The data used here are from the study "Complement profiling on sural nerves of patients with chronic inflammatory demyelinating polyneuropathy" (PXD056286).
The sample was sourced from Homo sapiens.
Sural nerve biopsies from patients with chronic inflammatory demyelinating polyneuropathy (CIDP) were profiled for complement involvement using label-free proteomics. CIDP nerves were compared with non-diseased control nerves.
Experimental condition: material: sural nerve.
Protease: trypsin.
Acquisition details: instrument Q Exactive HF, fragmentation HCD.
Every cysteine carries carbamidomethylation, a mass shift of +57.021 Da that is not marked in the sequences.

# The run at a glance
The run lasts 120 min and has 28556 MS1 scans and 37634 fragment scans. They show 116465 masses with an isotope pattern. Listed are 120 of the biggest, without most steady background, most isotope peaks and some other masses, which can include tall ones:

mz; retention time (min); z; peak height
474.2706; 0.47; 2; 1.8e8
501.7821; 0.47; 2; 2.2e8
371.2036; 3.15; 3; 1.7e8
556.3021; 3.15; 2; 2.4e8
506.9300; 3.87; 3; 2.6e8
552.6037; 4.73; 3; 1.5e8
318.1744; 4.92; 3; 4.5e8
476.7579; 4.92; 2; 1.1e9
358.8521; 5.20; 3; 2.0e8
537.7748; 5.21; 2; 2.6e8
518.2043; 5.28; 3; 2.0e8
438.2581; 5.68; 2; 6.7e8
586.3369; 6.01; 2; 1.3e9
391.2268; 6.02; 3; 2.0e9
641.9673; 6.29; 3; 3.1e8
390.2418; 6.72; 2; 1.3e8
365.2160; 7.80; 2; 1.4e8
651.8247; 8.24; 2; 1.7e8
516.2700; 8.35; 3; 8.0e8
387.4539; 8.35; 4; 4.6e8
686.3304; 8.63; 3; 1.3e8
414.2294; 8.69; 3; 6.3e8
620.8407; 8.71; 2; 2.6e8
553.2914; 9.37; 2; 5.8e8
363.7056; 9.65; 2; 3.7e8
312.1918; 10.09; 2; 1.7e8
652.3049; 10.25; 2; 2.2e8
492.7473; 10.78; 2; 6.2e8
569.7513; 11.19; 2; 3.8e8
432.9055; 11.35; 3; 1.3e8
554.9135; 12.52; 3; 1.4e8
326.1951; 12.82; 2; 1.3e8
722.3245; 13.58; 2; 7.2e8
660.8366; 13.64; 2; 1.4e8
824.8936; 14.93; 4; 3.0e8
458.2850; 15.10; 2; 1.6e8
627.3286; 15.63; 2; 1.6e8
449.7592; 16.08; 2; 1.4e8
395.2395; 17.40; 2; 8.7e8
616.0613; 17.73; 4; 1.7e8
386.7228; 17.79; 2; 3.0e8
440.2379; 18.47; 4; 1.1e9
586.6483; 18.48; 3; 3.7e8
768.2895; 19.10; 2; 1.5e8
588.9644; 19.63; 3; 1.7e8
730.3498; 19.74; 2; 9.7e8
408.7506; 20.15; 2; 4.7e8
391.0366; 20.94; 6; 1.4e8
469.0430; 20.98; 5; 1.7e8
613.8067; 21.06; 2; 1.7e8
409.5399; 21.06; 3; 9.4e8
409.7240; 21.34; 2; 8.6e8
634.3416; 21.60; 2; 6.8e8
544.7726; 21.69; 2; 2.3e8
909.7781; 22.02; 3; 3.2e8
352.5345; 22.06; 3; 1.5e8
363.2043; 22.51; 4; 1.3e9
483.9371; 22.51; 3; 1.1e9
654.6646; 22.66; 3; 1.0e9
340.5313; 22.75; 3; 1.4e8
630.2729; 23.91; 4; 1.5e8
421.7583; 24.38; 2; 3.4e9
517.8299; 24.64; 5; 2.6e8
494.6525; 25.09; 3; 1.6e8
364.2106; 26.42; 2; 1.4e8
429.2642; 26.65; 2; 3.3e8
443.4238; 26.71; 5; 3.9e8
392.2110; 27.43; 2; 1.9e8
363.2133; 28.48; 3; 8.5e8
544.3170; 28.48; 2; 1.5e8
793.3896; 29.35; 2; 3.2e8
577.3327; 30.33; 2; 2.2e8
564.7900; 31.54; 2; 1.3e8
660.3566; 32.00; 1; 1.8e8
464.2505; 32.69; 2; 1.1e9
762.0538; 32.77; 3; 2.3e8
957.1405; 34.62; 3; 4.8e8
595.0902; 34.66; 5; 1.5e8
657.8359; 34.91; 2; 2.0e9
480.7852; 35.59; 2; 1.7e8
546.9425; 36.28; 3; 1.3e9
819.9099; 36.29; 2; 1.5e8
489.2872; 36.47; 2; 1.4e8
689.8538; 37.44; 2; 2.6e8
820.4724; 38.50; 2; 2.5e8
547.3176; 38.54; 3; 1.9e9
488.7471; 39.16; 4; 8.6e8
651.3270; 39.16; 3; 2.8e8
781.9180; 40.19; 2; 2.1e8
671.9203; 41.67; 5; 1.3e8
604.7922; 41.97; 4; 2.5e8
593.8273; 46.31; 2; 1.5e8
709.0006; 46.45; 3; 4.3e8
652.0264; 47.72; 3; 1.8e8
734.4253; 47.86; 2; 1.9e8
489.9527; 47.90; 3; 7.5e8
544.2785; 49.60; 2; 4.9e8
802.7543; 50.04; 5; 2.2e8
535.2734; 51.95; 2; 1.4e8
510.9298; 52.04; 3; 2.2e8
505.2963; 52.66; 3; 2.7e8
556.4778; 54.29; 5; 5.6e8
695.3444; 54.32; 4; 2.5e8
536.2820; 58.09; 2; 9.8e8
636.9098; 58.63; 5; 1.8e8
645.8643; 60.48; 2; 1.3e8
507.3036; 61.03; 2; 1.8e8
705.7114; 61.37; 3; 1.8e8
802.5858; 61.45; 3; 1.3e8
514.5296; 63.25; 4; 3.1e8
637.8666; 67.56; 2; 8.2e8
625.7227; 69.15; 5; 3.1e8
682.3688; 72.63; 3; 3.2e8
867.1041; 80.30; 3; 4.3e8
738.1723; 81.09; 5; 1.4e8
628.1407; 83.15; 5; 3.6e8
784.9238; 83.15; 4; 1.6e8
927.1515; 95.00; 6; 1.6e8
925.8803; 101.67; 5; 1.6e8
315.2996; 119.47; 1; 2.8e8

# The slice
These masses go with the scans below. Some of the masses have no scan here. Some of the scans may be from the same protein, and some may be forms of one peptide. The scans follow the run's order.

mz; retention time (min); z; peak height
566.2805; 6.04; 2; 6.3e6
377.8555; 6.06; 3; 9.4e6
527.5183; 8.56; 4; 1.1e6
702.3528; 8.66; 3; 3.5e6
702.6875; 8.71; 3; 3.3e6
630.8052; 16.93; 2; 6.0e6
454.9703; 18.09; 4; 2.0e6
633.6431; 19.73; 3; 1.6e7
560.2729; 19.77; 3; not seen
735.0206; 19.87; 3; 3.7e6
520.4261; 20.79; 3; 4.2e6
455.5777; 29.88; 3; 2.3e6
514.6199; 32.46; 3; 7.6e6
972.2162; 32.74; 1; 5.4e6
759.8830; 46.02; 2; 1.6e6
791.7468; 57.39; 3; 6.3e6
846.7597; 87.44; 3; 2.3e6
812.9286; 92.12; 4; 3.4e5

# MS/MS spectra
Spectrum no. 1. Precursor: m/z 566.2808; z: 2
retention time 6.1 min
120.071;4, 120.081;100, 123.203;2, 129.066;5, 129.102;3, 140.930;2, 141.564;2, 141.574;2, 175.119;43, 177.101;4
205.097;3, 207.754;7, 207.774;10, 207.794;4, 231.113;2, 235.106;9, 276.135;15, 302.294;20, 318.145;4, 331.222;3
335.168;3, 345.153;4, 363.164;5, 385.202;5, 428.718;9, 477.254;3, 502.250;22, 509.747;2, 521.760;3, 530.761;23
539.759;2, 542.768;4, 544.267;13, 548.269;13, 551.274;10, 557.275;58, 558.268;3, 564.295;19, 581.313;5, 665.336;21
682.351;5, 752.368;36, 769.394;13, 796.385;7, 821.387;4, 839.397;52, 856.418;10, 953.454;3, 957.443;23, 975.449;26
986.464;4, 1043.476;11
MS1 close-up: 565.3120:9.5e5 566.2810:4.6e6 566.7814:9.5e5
Peaks accounted for: {"y1": 175.12, "y2": 331.22, "y4": 581.31, "y5": 682.35, "y6": 769.39, "y6^2": 385.20, "y7": 856.42, "y7^2": 428.72, "y8^2": 502.25, "y9^2": 530.76, "b2": 129.07, "b3": 276.14, "b4": 363.16, "b9": 957.44, "y3-NH3": 477.25, "y4-NH3": 564.30, "y5-NH3": 665.34, "y6-NH3": 752.37, "y7-NH3": 839.40, "y8-NH3": 986.46, "y9-NH3": 1043.48, "y9-H2O^2": 521.76, "b4-H2O": 345.15, "a4": 335.17, "prec-H2O^2": 557.28, "internal GF-CO": 177.10, "internal GF": 205.10, "internal FS": 235.11, "Imm-F": 120.08}
Candidates, best first:
  AGFSSTSYRR | 0.99
Protein: Peripherin (PRPH, P41219)

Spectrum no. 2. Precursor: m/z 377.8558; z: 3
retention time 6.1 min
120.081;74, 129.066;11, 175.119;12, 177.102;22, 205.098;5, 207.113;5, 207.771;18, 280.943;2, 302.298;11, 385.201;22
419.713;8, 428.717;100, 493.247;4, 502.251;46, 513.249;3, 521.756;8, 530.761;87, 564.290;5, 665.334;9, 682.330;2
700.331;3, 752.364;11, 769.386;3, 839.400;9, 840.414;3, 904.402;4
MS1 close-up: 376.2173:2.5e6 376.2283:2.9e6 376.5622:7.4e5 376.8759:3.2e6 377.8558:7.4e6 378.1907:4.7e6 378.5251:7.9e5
The same neutral mass as scan 1, in a different charge state and at about the same time. The peaks in common include that scan's b2, y1, y6^2, y7^2, y8^2 and y9^2.
Peaks accounted for: {"y1": 175.12, "y6^2": 385.20, "y7^2": 428.72, "y8^2": 502.25, "y9^2": 530.76, "b2": 129.07, "y4-NH3": 564.29, "y5-NH3": 665.33, "y6-NH3": 752.36, "y7-NH3": 839.40, "y7-H2O^2": 419.71, "y8-H2O^2": 493.25, "y9-H2O^2": 521.76, "internal GF-CO": 177.10, "internal GF": 205.10, "Imm-F": 120.08}
Candidates, best first:
  AGFSSTSYRR | 0.99
Protein: Peripherin (PRPH, P41219)

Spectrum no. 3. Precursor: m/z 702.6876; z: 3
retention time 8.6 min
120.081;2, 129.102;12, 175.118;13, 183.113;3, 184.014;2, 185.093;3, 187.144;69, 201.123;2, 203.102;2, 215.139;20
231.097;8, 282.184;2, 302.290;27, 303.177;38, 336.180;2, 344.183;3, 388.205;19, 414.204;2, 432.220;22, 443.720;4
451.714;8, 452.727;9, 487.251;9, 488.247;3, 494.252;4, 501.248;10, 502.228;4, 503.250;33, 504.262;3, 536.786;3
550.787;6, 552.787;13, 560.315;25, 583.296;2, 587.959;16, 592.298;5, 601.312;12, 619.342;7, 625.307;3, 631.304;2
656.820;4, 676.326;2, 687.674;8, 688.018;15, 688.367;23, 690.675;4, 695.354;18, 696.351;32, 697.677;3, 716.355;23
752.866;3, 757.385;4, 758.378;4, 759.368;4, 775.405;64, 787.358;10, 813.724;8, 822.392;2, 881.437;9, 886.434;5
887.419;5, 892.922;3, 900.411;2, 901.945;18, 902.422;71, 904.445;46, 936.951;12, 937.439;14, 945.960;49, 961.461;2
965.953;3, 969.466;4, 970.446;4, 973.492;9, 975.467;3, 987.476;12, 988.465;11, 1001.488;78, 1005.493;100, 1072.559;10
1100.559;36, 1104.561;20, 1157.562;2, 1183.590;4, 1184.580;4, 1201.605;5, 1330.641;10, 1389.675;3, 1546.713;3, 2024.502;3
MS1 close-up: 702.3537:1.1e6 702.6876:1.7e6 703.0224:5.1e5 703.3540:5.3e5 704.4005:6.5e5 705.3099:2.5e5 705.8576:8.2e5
Peaks accounted for: {"y1": 175.12, "y2": 303.18, "y3": 432.22, "y4": 560.32, "y5": 688.37, "y6": 775.41, "y6^2": 388.21, "y7": 904.45, "y7^2": 452.73, "y8": 1005.49, "y8^2": 503.25, "y9": 1104.56, "y9^2": 552.79, "y12^2": 695.35, "y13^2": 752.87, "y15^2": 881.44, "y15^3": 587.96, "y16^2": 945.96, "b2": 215.14, "b3": 344.18, "b6": 716.36, "b8": 902.42, "b8^2": 451.71, "b9": 1001.49, "b9^2": 501.25, "b10": 1100.56, "b10^2": 550.79, "b11": 1201.61, "b11^2": 601.31, "b12": 1330.64, "b16^2": 901.95, "y3-H2O": 414.20, "y5-NH3^2": 336.18, "y6-H2O": 757.39, "y6-NH3": 758.38, "y7-H2O": 886.43, "y7-NH3": 887.42, "y7-H2O^2": 443.72, "y8-H2O": 987.48, "y8-NH3": 988.47, "y8-H2O^2": 494.25, "y14-NH3^2": 822.39, "y16-H2O^2": 936.95, "y16-NH3^2": 937.44, "b11-H2O": 1183.59, "b11-NH3": 1184.58, "b11-H2O^2": 592.30, "b12-H2O^2": 656.82, "a2": 187.14, "a9": 973.49, "a10": 1072.56, "prec-H2O^3": 696.35, "internal VT-H2O": 183.11, "internal VT": 201.12, "internal ET-CO": 203.10, "internal ET": 231.10, "internal ETRN[Deamidated]": 502.23}
Candidates, best first:
  TIETRN[Deamidated]GEVVTESQKEQR as its M+1 isotope | 0.90
Protein: Peripherin (PRPH, P41219)

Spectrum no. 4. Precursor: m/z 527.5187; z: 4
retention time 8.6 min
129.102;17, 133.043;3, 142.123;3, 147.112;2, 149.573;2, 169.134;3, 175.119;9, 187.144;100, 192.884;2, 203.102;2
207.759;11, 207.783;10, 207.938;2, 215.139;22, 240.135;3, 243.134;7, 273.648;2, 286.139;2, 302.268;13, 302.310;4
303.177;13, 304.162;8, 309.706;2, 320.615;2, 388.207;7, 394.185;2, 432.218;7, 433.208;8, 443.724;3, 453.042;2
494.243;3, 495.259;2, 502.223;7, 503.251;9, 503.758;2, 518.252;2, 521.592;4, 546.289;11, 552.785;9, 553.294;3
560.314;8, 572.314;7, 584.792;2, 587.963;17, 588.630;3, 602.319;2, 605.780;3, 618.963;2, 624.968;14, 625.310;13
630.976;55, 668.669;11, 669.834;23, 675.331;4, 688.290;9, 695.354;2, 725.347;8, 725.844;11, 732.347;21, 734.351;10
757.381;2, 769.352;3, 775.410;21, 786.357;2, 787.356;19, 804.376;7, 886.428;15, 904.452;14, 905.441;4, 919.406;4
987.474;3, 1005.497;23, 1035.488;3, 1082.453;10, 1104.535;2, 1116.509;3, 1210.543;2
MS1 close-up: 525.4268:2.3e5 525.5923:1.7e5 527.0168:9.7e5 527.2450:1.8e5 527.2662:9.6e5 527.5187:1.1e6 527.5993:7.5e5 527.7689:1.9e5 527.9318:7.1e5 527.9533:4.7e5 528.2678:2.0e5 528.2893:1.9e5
Peaks accounted for: {"y1": 175.12, "y2": 303.18, "y3": 432.22, "y4": 560.31, "y6": 775.41, "y6^2": 388.21, "y7": 904.45, "y8": 1005.50, "y8^2": 503.25, "y9^2": 552.79, "y10^2": 602.32, "y12^2": 695.35, "y15^3": 587.96, "y16^3": 630.98, "y17^3": 668.67, "b2": 215.14, "y7-H2O^2": 443.72, "y8-H2O^2": 494.24, "a2": 187.14, "internal IE": 243.13, "internal GEV": 286.14, "internal ETRN[Deamidated]": 502.22}
Candidates, best first:
  TIETRN[Deamidated]GEVVTESQKEQR as its M+2 isotope | 0.90
Protein: Peripherin (PRPH, P41219)

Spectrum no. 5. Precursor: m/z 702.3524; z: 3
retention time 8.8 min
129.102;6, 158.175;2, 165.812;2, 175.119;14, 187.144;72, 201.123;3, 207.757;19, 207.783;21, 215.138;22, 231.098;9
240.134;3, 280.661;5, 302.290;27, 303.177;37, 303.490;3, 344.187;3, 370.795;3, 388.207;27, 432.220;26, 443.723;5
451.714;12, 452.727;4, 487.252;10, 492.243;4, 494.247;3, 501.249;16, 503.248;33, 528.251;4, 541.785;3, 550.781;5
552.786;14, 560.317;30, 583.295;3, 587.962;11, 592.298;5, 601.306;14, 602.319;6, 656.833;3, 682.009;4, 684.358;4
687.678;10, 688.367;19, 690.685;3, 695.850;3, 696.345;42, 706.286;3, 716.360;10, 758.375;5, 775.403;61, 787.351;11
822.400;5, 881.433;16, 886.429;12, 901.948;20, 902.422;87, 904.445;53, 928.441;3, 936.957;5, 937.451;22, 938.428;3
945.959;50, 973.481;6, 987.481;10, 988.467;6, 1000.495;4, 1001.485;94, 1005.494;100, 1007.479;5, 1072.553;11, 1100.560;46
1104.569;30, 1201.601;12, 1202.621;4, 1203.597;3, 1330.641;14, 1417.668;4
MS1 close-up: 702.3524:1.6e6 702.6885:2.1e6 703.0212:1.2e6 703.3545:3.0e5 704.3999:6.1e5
Peaks accounted for: {"y1": 175.12, "y2": 303.18, "y3": 432.22, "y4": 560.32, "y4^2": 280.66, "y5": 688.37, "y6": 775.40, "y6^2": 388.21, "y7": 904.45, "y7^2": 452.73, "y8": 1005.49, "y8^2": 503.25, "y9": 1104.57, "y9^2": 552.79, "y10^2": 602.32, "y15^2": 881.43, "y15^3": 587.96, "y16^2": 945.96, "b2": 215.14, "b3": 344.19, "b6": 716.36, "b8": 902.42, "b8^2": 451.71, "b9": 1001.49, "b9^2": 501.25, "b10": 1100.56, "b10^2": 550.78, "b11": 1201.60, "b11^2": 601.31, "b12": 1330.64, "b13": 1417.67, "b16^2": 901.95, "y6-NH3": 758.38, "y7-H2O": 886.43, "y7-H2O^2": 443.72, "y8-H2O": 987.48, "y8-NH3": 988.47, "y8-H2O^2": 494.25, "y14-NH3^2": 822.40, "y16-H2O^2": 936.96, "y16-NH3^2": 937.45, "b9-H2O^2": 492.24, "b10-H2O^2": 541.79, "b11-H2O^2": 592.30, "a2": 187.14, "prec-H2O^3": 696.35, "internal VT": 201.12, "internal ET": 231.10}
Candidates, best first:
  TIETRN[Deamidated]GEVVTESQKEQR | 0.90
Protein: Peripherin (PRPH, P41219)

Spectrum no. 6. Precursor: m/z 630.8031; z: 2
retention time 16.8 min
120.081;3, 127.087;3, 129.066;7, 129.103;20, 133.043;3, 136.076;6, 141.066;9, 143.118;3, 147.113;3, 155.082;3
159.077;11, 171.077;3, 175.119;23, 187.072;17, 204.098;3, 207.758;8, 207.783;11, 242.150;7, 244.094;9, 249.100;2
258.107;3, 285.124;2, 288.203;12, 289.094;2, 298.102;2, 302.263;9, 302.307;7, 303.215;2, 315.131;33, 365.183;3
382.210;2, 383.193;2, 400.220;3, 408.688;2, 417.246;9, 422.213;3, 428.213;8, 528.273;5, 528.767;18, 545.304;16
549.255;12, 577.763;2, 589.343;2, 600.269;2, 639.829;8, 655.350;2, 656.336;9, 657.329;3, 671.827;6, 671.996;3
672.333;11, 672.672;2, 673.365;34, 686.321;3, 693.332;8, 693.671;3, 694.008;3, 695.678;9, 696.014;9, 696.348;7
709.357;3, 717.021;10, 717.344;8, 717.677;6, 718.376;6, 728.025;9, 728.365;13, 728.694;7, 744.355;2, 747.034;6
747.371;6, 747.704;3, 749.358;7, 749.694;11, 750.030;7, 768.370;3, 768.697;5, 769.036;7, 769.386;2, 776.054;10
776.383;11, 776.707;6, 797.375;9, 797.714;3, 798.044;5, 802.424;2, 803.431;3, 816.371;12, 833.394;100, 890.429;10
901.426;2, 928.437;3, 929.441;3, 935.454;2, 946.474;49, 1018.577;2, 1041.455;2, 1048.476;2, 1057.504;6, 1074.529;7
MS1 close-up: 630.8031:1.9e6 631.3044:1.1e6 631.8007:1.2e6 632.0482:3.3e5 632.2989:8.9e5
Peaks accounted for: {"y1": 175.12, "y2": 288.20, "y3": 417.25, "y4": 545.30, "y5": 673.37, "y6": 833.39, "y7": 946.47, "y8": 1074.53, "b2": 187.07, "b3": 315.13, "b4": 428.21, "y3-NH3": 400.22, "y4-NH3": 528.27, "y5-H2O": 655.35, "y5-NH3": 656.34, "y6-NH3": 816.37, "y6-NH3^2": 408.69, "y7-NH3": 929.44, "y8-NH3": 1057.50, "y8-H2O^2": 528.77, "b3-NH3": 298.10, "a2": 159.08, "internal QL": 242.15, "internal DQ": 244.09, "internal QE": 258.11, "Imm-C(cam)": 133.04}
Candidates, best first:
  ADQLCQQELR | 0.99
Protein: Peripherin (PRPH, P41219)
Likely also present: HQGVM[Oxidation]VGMGQKDSYVGDEAQSKR (4+), giving y2 303.22, b4 422.21, y5 589.34, y8 890.43, b10 1041.46

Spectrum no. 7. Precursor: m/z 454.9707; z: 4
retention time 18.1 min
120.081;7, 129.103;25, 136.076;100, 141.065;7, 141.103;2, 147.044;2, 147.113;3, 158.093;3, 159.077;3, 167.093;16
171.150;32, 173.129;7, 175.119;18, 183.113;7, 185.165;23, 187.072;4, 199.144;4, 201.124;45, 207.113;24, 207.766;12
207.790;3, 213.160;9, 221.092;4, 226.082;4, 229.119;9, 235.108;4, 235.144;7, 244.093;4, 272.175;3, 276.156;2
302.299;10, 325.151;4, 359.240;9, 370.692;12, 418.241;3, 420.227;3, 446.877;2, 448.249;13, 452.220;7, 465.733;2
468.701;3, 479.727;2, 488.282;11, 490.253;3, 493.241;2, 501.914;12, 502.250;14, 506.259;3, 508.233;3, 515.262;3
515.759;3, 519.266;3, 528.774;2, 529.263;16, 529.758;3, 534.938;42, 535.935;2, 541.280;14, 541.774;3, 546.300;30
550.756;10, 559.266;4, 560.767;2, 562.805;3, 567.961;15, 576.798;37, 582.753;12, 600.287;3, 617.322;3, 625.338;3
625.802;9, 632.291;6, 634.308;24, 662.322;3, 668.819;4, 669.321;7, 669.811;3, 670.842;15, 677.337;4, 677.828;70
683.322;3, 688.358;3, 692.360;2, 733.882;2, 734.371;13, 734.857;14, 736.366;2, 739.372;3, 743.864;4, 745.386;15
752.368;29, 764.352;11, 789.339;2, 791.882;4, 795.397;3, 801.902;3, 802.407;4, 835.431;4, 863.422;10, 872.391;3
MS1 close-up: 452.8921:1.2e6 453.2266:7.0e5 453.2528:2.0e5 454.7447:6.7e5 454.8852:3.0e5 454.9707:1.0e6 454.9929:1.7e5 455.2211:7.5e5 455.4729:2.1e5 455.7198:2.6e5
Peaks accounted for: {"y1": 175.12, "y3": 359.24, "y4": 488.28, "y5": 625.34, "y7^2": 448.25, "y9^2": 541.28, "y10^2": 576.80, "y11^2": 634.31, "y12^2": 677.83, "y12^3": 452.22, "y13^2": 734.37, "y14^2": 791.88, "b2": 235.11, "y1-NH3": 158.09, "y11-NH3^2": 625.80, "y12-H2O^2": 668.82, "y12-NH3^2": 669.32, "b8-H2O": 789.34, "a2": 207.11, "Imm-Y": 136.08}
Candidates, best first:
  YADLSDAAN[Deamidated]RNHEALR | 0.90
  YADLSDAANRN[Deamidated]HEALR | 0.10
Protein: Peripherin (PRPH, P41219)

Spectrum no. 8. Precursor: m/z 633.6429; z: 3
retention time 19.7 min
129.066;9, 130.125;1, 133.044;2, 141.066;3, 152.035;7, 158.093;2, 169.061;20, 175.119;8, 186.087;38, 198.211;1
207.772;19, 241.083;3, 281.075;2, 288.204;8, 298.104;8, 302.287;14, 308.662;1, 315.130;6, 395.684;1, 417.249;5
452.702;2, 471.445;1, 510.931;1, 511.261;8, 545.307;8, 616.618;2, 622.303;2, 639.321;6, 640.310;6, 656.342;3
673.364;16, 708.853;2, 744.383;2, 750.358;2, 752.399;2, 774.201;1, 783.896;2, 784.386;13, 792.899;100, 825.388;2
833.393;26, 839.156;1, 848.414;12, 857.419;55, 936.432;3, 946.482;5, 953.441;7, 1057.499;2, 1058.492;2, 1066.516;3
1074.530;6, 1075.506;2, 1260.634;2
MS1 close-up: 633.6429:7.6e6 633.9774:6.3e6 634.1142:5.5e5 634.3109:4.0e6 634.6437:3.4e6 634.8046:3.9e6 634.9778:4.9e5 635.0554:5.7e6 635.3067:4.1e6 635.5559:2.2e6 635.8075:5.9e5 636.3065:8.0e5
Compared with scan 6, the neutral mass is about 638.32 Da heavier. Recurring here: that scan's y1, y2, y3, y4, y5, y6, y7 and y8. Moved by the same mass: scan 6's b2 to 825.39 (b8 here), b3 to 953.44 (b9 here), b4 to 1066.52 (b10 here).
Peaks accounted for: {"y1": 175.12, "y2": 288.20, "y3": 417.25, "y4": 545.31, "y5": 673.36, "y6": 833.39, "y7": 946.48, "y8": 1074.53, "y11^2": 708.85, "y12^2": 744.38, "y13^2": 792.90, "y14^2": 857.42, "b2": 186.09, "b3": 315.13, "b6": 639.32, "b8": 825.39, "b9": 953.44, "b10": 1066.52, "y5-NH3": 656.34, "y8-NH3": 1057.50, "y13-H2O^2": 783.90, "y13-NH3^2": 784.39, "y14-H2O^2": 848.41, "b2-NH3": 169.06, "b3-NH3": 298.10, "b6-NH3": 622.30, "b9-NH3": 936.43, "a2": 158.09, "internal PARAD": 511.26, "Imm-C(cam)": 133.04}
Candidates, best first:
  GQEPARADQLCQQELR | 0.99
Protein: Peripherin (PRPH, P41219)

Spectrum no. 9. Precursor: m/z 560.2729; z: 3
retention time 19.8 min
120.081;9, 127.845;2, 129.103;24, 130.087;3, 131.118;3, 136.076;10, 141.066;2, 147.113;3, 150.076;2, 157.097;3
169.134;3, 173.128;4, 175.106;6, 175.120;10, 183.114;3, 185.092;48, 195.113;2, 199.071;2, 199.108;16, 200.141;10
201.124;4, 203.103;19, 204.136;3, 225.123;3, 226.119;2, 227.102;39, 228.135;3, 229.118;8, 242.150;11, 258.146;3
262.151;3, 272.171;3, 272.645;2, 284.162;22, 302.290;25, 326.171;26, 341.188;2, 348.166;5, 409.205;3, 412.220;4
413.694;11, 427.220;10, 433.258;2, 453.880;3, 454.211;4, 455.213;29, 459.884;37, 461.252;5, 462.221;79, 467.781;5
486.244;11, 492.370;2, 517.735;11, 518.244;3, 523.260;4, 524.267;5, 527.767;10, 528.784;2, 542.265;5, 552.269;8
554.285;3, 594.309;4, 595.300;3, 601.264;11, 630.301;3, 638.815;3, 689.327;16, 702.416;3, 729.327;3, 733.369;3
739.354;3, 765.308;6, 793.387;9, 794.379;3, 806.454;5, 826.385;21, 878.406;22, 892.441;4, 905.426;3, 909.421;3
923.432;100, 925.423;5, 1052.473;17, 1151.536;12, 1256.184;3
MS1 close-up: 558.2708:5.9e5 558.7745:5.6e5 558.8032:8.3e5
Peaks accounted for: {"y1": 175.12, "y2": 262.15, "y4": 486.24, "y5": 601.26, "y6": 729.33, "y7": 826.39, "y7^2": 413.69, "y8": 923.43, "y8^2": 462.22, "y9": 1052.47, "y10": 1151.54, "y12^2": 689.33, "y12^3": 459.88, "b2": 203.10, "y8-H2O": 905.43, "y9-H2O^2": 517.74, "b2-H2O": 185.09, "b3-H2O": 284.16, "a2": 175.11, "internal TV-CO": 173.13, "internal TV-H2O": 183.11, "internal PP": 195.11, "internal PE-CO": 199.11, "internal TV": 201.12, "internal PQ": 226.12, "internal PE": 227.10, "internal EV": 229.12, "internal VPE": 326.17, "internal TVPE": 427.22, "internal PEVE": 455.21, "internal PEVEP": 552.27}
Candidates, best first:
  TTVPEVEPPQDSHSR | 0.99
Protein: Peripherin (PRPH, P41219)

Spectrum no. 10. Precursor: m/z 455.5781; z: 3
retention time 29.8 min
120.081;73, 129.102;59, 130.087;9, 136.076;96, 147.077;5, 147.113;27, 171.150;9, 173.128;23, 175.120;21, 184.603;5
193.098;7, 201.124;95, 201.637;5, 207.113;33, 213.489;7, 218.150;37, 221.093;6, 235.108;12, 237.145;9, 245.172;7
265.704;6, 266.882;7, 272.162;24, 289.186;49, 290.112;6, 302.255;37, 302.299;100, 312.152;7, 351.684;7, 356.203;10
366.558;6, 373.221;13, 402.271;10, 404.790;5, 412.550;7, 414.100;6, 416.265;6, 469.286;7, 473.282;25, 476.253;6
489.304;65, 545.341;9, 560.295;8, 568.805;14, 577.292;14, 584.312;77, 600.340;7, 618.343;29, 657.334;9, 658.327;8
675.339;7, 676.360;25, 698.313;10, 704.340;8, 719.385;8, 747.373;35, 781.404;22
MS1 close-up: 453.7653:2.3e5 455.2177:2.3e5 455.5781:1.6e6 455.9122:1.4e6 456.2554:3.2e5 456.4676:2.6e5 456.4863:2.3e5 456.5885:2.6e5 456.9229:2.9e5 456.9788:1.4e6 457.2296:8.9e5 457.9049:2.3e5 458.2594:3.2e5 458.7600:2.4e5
Peaks accounted for: {"y1": 147.11, "y2": 218.15, "y3": 289.19, "y4": 402.27, "y4^2": 201.64, "y5": 489.30, "y6": 618.34, "y7": 781.40, "y10^2": 568.81, "b5": 584.31, "b6": 747.37, "y1-H2O": 129.10, "y1-NH3": 130.09, "y3-NH3": 272.16, "y6-H2O": 600.34, "y10-NH3^2": 560.30, "b3-NH3^2": 184.60, "a2": 201.12, "a6": 719.39, "internal RAQ": 356.20, "internal IRAQ": 469.29, "Imm-Y": 136.08}
Candidates, best first:
  DIRAQYESIAAK | 0.99
Protein: Peripherin (PRPH, P41219)

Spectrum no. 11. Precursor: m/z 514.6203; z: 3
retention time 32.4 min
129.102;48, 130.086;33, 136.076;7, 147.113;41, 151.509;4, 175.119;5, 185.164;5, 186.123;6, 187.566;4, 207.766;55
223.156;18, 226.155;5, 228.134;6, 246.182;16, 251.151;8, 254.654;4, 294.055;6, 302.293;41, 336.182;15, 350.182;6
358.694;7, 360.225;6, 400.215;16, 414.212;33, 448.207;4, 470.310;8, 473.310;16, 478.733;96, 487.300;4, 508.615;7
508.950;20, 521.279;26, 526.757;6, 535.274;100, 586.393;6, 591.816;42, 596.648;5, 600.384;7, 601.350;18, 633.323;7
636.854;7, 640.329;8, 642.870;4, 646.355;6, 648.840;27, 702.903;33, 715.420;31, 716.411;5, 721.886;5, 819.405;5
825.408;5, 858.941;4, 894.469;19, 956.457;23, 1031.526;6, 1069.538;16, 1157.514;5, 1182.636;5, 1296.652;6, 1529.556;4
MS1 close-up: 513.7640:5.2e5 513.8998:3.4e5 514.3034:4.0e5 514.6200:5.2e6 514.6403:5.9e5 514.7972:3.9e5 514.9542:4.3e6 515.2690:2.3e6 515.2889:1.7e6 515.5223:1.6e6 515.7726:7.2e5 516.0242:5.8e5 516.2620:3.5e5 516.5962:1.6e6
Peaks accounted for: {"y1": 147.11, "y2": 246.18, "y3": 360.23, "y4": 473.31, "y5": 586.39, "y10^2": 646.36, "y11^2": 702.90, "b2": 251.15, "b5^2": 350.18, "b6^2": 414.21, "b7": 956.46, "b7^2": 478.73, "b8": 1069.54, "b8^2": 535.27, "b9": 1182.64, "b9^2": 591.82, "b10^2": 648.84, "y1-H2O": 129.10, "y1-NH3": 130.09, "b8-NH3^2": 526.76, "b10-NH3^2": 640.33, "a2": 223.16, "prec-H2O^3": 508.62, "prec-NH3^3": 508.95, "internal LN": 228.13, "Imm-Y": 136.08}
Candidates, best first:
  HLREYQELLNVK | 0.99
Protein: Peripherin (PRPH, P41219)

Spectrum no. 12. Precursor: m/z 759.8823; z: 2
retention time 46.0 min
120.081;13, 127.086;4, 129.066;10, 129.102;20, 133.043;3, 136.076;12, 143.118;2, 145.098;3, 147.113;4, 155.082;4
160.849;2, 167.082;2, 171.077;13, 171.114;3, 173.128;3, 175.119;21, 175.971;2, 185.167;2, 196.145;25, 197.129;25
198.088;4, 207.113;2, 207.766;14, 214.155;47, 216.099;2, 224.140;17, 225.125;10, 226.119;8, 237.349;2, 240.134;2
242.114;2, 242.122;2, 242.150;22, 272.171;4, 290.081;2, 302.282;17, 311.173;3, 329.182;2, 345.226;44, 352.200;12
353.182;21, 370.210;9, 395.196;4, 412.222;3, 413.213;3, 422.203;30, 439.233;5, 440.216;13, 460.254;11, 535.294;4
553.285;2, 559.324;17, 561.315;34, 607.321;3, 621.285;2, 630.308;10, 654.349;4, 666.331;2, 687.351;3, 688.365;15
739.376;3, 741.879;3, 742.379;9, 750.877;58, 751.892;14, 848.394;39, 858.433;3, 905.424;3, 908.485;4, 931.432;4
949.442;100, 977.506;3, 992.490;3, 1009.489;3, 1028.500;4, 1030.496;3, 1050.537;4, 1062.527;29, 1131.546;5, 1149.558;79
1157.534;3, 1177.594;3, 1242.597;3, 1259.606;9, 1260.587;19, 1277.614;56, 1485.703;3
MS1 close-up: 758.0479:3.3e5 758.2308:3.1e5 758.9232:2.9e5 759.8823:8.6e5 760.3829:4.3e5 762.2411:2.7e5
Peaks accounted for: {"y1": 175.12, "y3": 345.23, "y4": 460.25, "y5": 559.32, "y6": 688.37, "y7": 848.39, "y8": 949.44, "y9": 1062.53, "y10": 1149.56, "y11": 1277.61, "b2": 242.15, "b3": 370.21, "y8-H2O": 931.43, "y10-H2O": 1131.55, "y11-H2O": 1259.61, "y11-NH3": 1260.59, "y11-H2O^2": 630.31, "y12-NH3^2": 687.35, "b2-H2O": 224.14, "b2-NH3": 225.13, "b3-H2O": 352.20, "b3-NH3": 353.18, "b4-H2O": 439.23, "b4-NH3": 440.22, "b6-NH3": 654.35, "a2": 214.16, "prec-H2O^2": 750.88, "internal GL-CO": 143.12, "internal GL": 171.11, "internal QS-H2O": 198.09, "internal QS": 216.10, "internal CE": 290.08, "internal IQS-H2O": 311.17, "internal IQS": 329.18, "Imm-C(cam)": 133.04}
Candidates, best first:
  QIQSLTCEVDGLR | 0.99
Protein: Peripherin (PRPH, P41219)

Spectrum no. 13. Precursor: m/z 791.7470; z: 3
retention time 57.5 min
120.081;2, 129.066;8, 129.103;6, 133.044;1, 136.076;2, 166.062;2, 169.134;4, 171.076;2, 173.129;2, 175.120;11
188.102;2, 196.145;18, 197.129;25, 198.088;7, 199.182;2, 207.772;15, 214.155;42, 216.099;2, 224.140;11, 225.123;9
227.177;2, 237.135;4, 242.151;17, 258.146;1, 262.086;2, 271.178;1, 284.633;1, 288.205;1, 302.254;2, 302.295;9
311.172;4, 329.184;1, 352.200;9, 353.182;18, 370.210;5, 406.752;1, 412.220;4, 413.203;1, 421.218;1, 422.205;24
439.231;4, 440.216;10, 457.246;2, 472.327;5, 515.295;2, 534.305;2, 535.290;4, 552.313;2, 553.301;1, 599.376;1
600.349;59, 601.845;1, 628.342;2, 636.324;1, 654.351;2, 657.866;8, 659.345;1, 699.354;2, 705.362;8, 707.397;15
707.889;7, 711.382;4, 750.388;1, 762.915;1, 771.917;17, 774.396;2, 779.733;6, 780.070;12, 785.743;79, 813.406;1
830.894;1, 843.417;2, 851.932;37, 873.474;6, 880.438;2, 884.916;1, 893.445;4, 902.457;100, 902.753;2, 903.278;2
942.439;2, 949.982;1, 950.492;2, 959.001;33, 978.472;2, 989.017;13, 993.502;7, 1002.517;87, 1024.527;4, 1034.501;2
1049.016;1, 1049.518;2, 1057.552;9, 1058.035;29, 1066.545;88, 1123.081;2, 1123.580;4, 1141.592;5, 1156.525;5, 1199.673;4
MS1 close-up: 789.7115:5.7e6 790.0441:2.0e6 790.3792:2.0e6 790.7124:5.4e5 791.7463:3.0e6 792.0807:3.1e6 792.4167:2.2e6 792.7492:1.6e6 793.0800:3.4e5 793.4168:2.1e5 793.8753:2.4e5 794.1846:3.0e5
Relative to scan 12, the neutral mass is about 854.47 Da heavier. Shared peaks include scan 12's b2, b3 and y1.
Peaks accounted for: {"y1": 175.12, "y2": 288.21, "y4": 472.33, "y8": 873.47, "y9^2": 515.30, "y11^2": 600.35, "y12^2": 657.87, "y13^2": 707.40, "y14^2": 771.92, "y15^2": 851.93, "y16^2": 902.46, "y17^2": 959.00, "y18^2": 1002.52, "y19^2": 1066.55, "y20^2": 1123.08, "b2": 242.15, "b3": 370.21, "b4": 457.25, "y2-NH3": 271.18, "y14-H2O^2": 762.92, "y15-NH3^2": 843.42, "y16-H2O^2": 893.45, "y17-NH3^2": 950.49, "y18-H2O^2": 993.50, "y19-NH3^2": 1058.04, "b2-H2O": 224.14, "b2-NH3": 225.12, "b3-H2O": 352.20, "b3-NH3": 353.18, "b4-H2O": 439.23, "b4-NH3": 440.22, "b5-H2O": 552.31, "b5-NH3": 553.30, "b6-NH3": 654.35, "b8-H2O": 942.44, "b10-H2O": 1156.53, "b18-NH3^2": 978.47, "a2": 214.16, "prec-H2O^3": 785.74, "internal QS-CO": 188.10, "internal QS-H2O": 198.09, "internal LL-CO": 199.18, "internal QS": 216.10, "internal LL": 227.18, "internal TC": 262.09, "internal IQS-H2O": 311.17, "internal IQS": 329.18, "Imm-C(cam)": 133.04, "y20^2 isotope": 1123.58}
Candidates, best first:
  QIQSLTCEVDGLRGTNEALLR | 0.99
Protein: Peripherin (PRPH, P41219)

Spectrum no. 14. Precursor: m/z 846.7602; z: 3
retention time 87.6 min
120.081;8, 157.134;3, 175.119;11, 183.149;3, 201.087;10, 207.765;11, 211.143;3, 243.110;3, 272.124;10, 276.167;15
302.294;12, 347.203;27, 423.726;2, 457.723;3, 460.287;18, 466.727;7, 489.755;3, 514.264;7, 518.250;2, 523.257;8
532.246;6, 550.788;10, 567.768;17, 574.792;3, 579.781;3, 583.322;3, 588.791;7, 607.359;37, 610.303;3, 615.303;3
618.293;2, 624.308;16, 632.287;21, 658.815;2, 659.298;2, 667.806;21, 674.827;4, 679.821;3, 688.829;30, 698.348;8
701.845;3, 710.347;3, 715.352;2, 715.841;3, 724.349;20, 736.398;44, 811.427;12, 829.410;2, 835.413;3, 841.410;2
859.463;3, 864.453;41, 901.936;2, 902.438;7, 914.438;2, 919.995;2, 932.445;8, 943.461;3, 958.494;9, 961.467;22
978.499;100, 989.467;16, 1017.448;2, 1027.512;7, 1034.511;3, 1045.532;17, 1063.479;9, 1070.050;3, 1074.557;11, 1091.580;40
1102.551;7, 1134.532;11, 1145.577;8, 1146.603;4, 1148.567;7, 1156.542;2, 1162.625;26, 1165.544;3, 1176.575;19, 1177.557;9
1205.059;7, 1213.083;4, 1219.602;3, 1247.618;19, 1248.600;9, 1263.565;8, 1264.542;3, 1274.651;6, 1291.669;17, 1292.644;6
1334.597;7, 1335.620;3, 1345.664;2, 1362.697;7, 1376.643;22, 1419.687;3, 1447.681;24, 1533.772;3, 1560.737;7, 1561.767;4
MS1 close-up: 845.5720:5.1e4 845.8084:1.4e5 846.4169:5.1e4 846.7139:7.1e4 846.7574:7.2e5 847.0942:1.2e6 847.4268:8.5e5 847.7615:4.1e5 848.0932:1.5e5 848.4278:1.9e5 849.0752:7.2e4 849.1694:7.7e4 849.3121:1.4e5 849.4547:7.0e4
Peaks accounted for: {"y1": 175.12, "y2": 276.17, "y3": 347.20, "y4": 460.29, "y5": 607.36, "y6": 736.40, "y7": 864.45, "y8": 978.50, "y8^2": 489.76, "y9": 1091.58, "y10": 1162.63, "y11": 1291.67, "y12": 1362.70, "y21^2": 1213.08, "b2": 211.14, "b5": 583.32, "b7": 811.43, "b8": 958.49, "b9": 1045.53, "b10": 1176.58, "b10^2": 588.79, "b11": 1247.62, "b11^2": 624.31, "b12": 1376.64, "b12^2": 688.83, "b13": 1447.68, "b13^2": 724.35, "b16^2": 901.94, "y7-H2O^2": 423.73, "y8-NH3": 961.47, "y9-NH3": 1074.56, "y10-NH3": 1145.58, "y11-NH3": 1274.65, "y12-NH3": 1345.66, "b9-H2O": 1027.51, "b9-H2O^2": 514.26, "b10-H2O^2": 579.78, "b11-H2O^2": 615.30, "b12-H2O^2": 679.82, "b13-H2O^2": 715.35, "b13-NH3^2": 715.84, "b15-NH3^2": 829.41, "a2": 183.15, "a13": 1419.69, "internal AE": 201.09, "internal NQ": 243.11, "internal AEA": 272.12, "internal PSERLD": 698.35, "Imm-F": 120.08}
Candidates, best first:
  LPSERLDFSMAEALNQEFLATR | 0.99
Protein: Peripherin (PRPH, P41219)

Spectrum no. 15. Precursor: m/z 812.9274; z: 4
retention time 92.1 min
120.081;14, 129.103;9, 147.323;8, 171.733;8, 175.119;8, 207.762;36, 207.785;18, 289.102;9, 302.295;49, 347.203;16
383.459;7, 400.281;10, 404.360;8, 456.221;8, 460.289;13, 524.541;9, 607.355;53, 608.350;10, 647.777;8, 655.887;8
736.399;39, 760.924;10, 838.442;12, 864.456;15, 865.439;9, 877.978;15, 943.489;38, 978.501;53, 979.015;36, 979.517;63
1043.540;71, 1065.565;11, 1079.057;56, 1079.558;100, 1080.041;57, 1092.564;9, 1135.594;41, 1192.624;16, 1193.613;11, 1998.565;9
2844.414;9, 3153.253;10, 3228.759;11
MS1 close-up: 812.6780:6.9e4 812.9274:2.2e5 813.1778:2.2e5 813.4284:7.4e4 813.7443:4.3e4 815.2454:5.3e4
Peaks accounted for: {"y1": 175.12, "y3": 347.20, "y4": 460.29, "y5": 607.36, "y6": 736.40, "y7": 864.46, "y8": 978.50, "b15^2": 760.92, "b17^2": 877.98, "b18^2": 943.49, "b19^2": 979.02, "b20^2": 1043.54, "b21^2": 1079.06, "b22^2": 1135.59, "b23^2": 1192.62, "Imm-F": 120.08, "b19^2 isotope": 979.52, "b21^2 isotope": 1079.56}
Candidates, best first:
  AGAGALLRLPSERLDFSMAEALNQEFLATR as its M+1 isotope | 0.90
Protein: Peripherin (PRPH, P41219)

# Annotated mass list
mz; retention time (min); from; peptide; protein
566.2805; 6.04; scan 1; AGFSSTSYRR; PRPH
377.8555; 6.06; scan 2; AGFSSTSYRR; PRPH
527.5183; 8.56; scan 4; TIETRN[Deamidated]GEVVTESQKEQR as its M+2 isotope; PRPH
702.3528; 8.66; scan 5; TIETRN[Deamidated]GEVVTESQKEQR; PRPH
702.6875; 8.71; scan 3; TIETRN[Deamidated]GEVVTESQKEQR as its M+1 isotope; PRPH
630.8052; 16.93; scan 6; ADQLCQQELR; PRPH
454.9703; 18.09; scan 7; YADLSDAAN[Deamidated]RNHEALR (site uncertain); PRPH
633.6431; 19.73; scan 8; GQEPARADQLCQQELR; PRPH
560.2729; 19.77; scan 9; TTVPEVEPPQDSHSR; PRPH
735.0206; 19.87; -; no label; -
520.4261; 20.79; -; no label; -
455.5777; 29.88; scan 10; DIRAQYESIAAK; PRPH
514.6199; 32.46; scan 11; HLREYQELLNVK; PRPH
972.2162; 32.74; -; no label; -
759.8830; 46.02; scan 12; QIQSLTCEVDGLR; PRPH
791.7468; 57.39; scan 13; QIQSLTCEVDGLRGTNEALLR; PRPH
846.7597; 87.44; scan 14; LPSERLDFSMAEALNQEFLATR; PRPH
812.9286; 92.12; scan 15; AGAGALLRLPSERLDFSMAEALNQEFLATR as its M+1 isotope; PRPH

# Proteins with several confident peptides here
- Scans 1, 2, 3, 4, 5, 6, 7, 8, 9, 10, 11, 12, 13, 14 and 15: 12 peptides of Peripherin (PRPH, P41219). These scans cover residues 10-19, 65-94, 134-149, 267-278, 291-306, 318-338, 375-386, 421-435 and 442-459 of its 470 residues.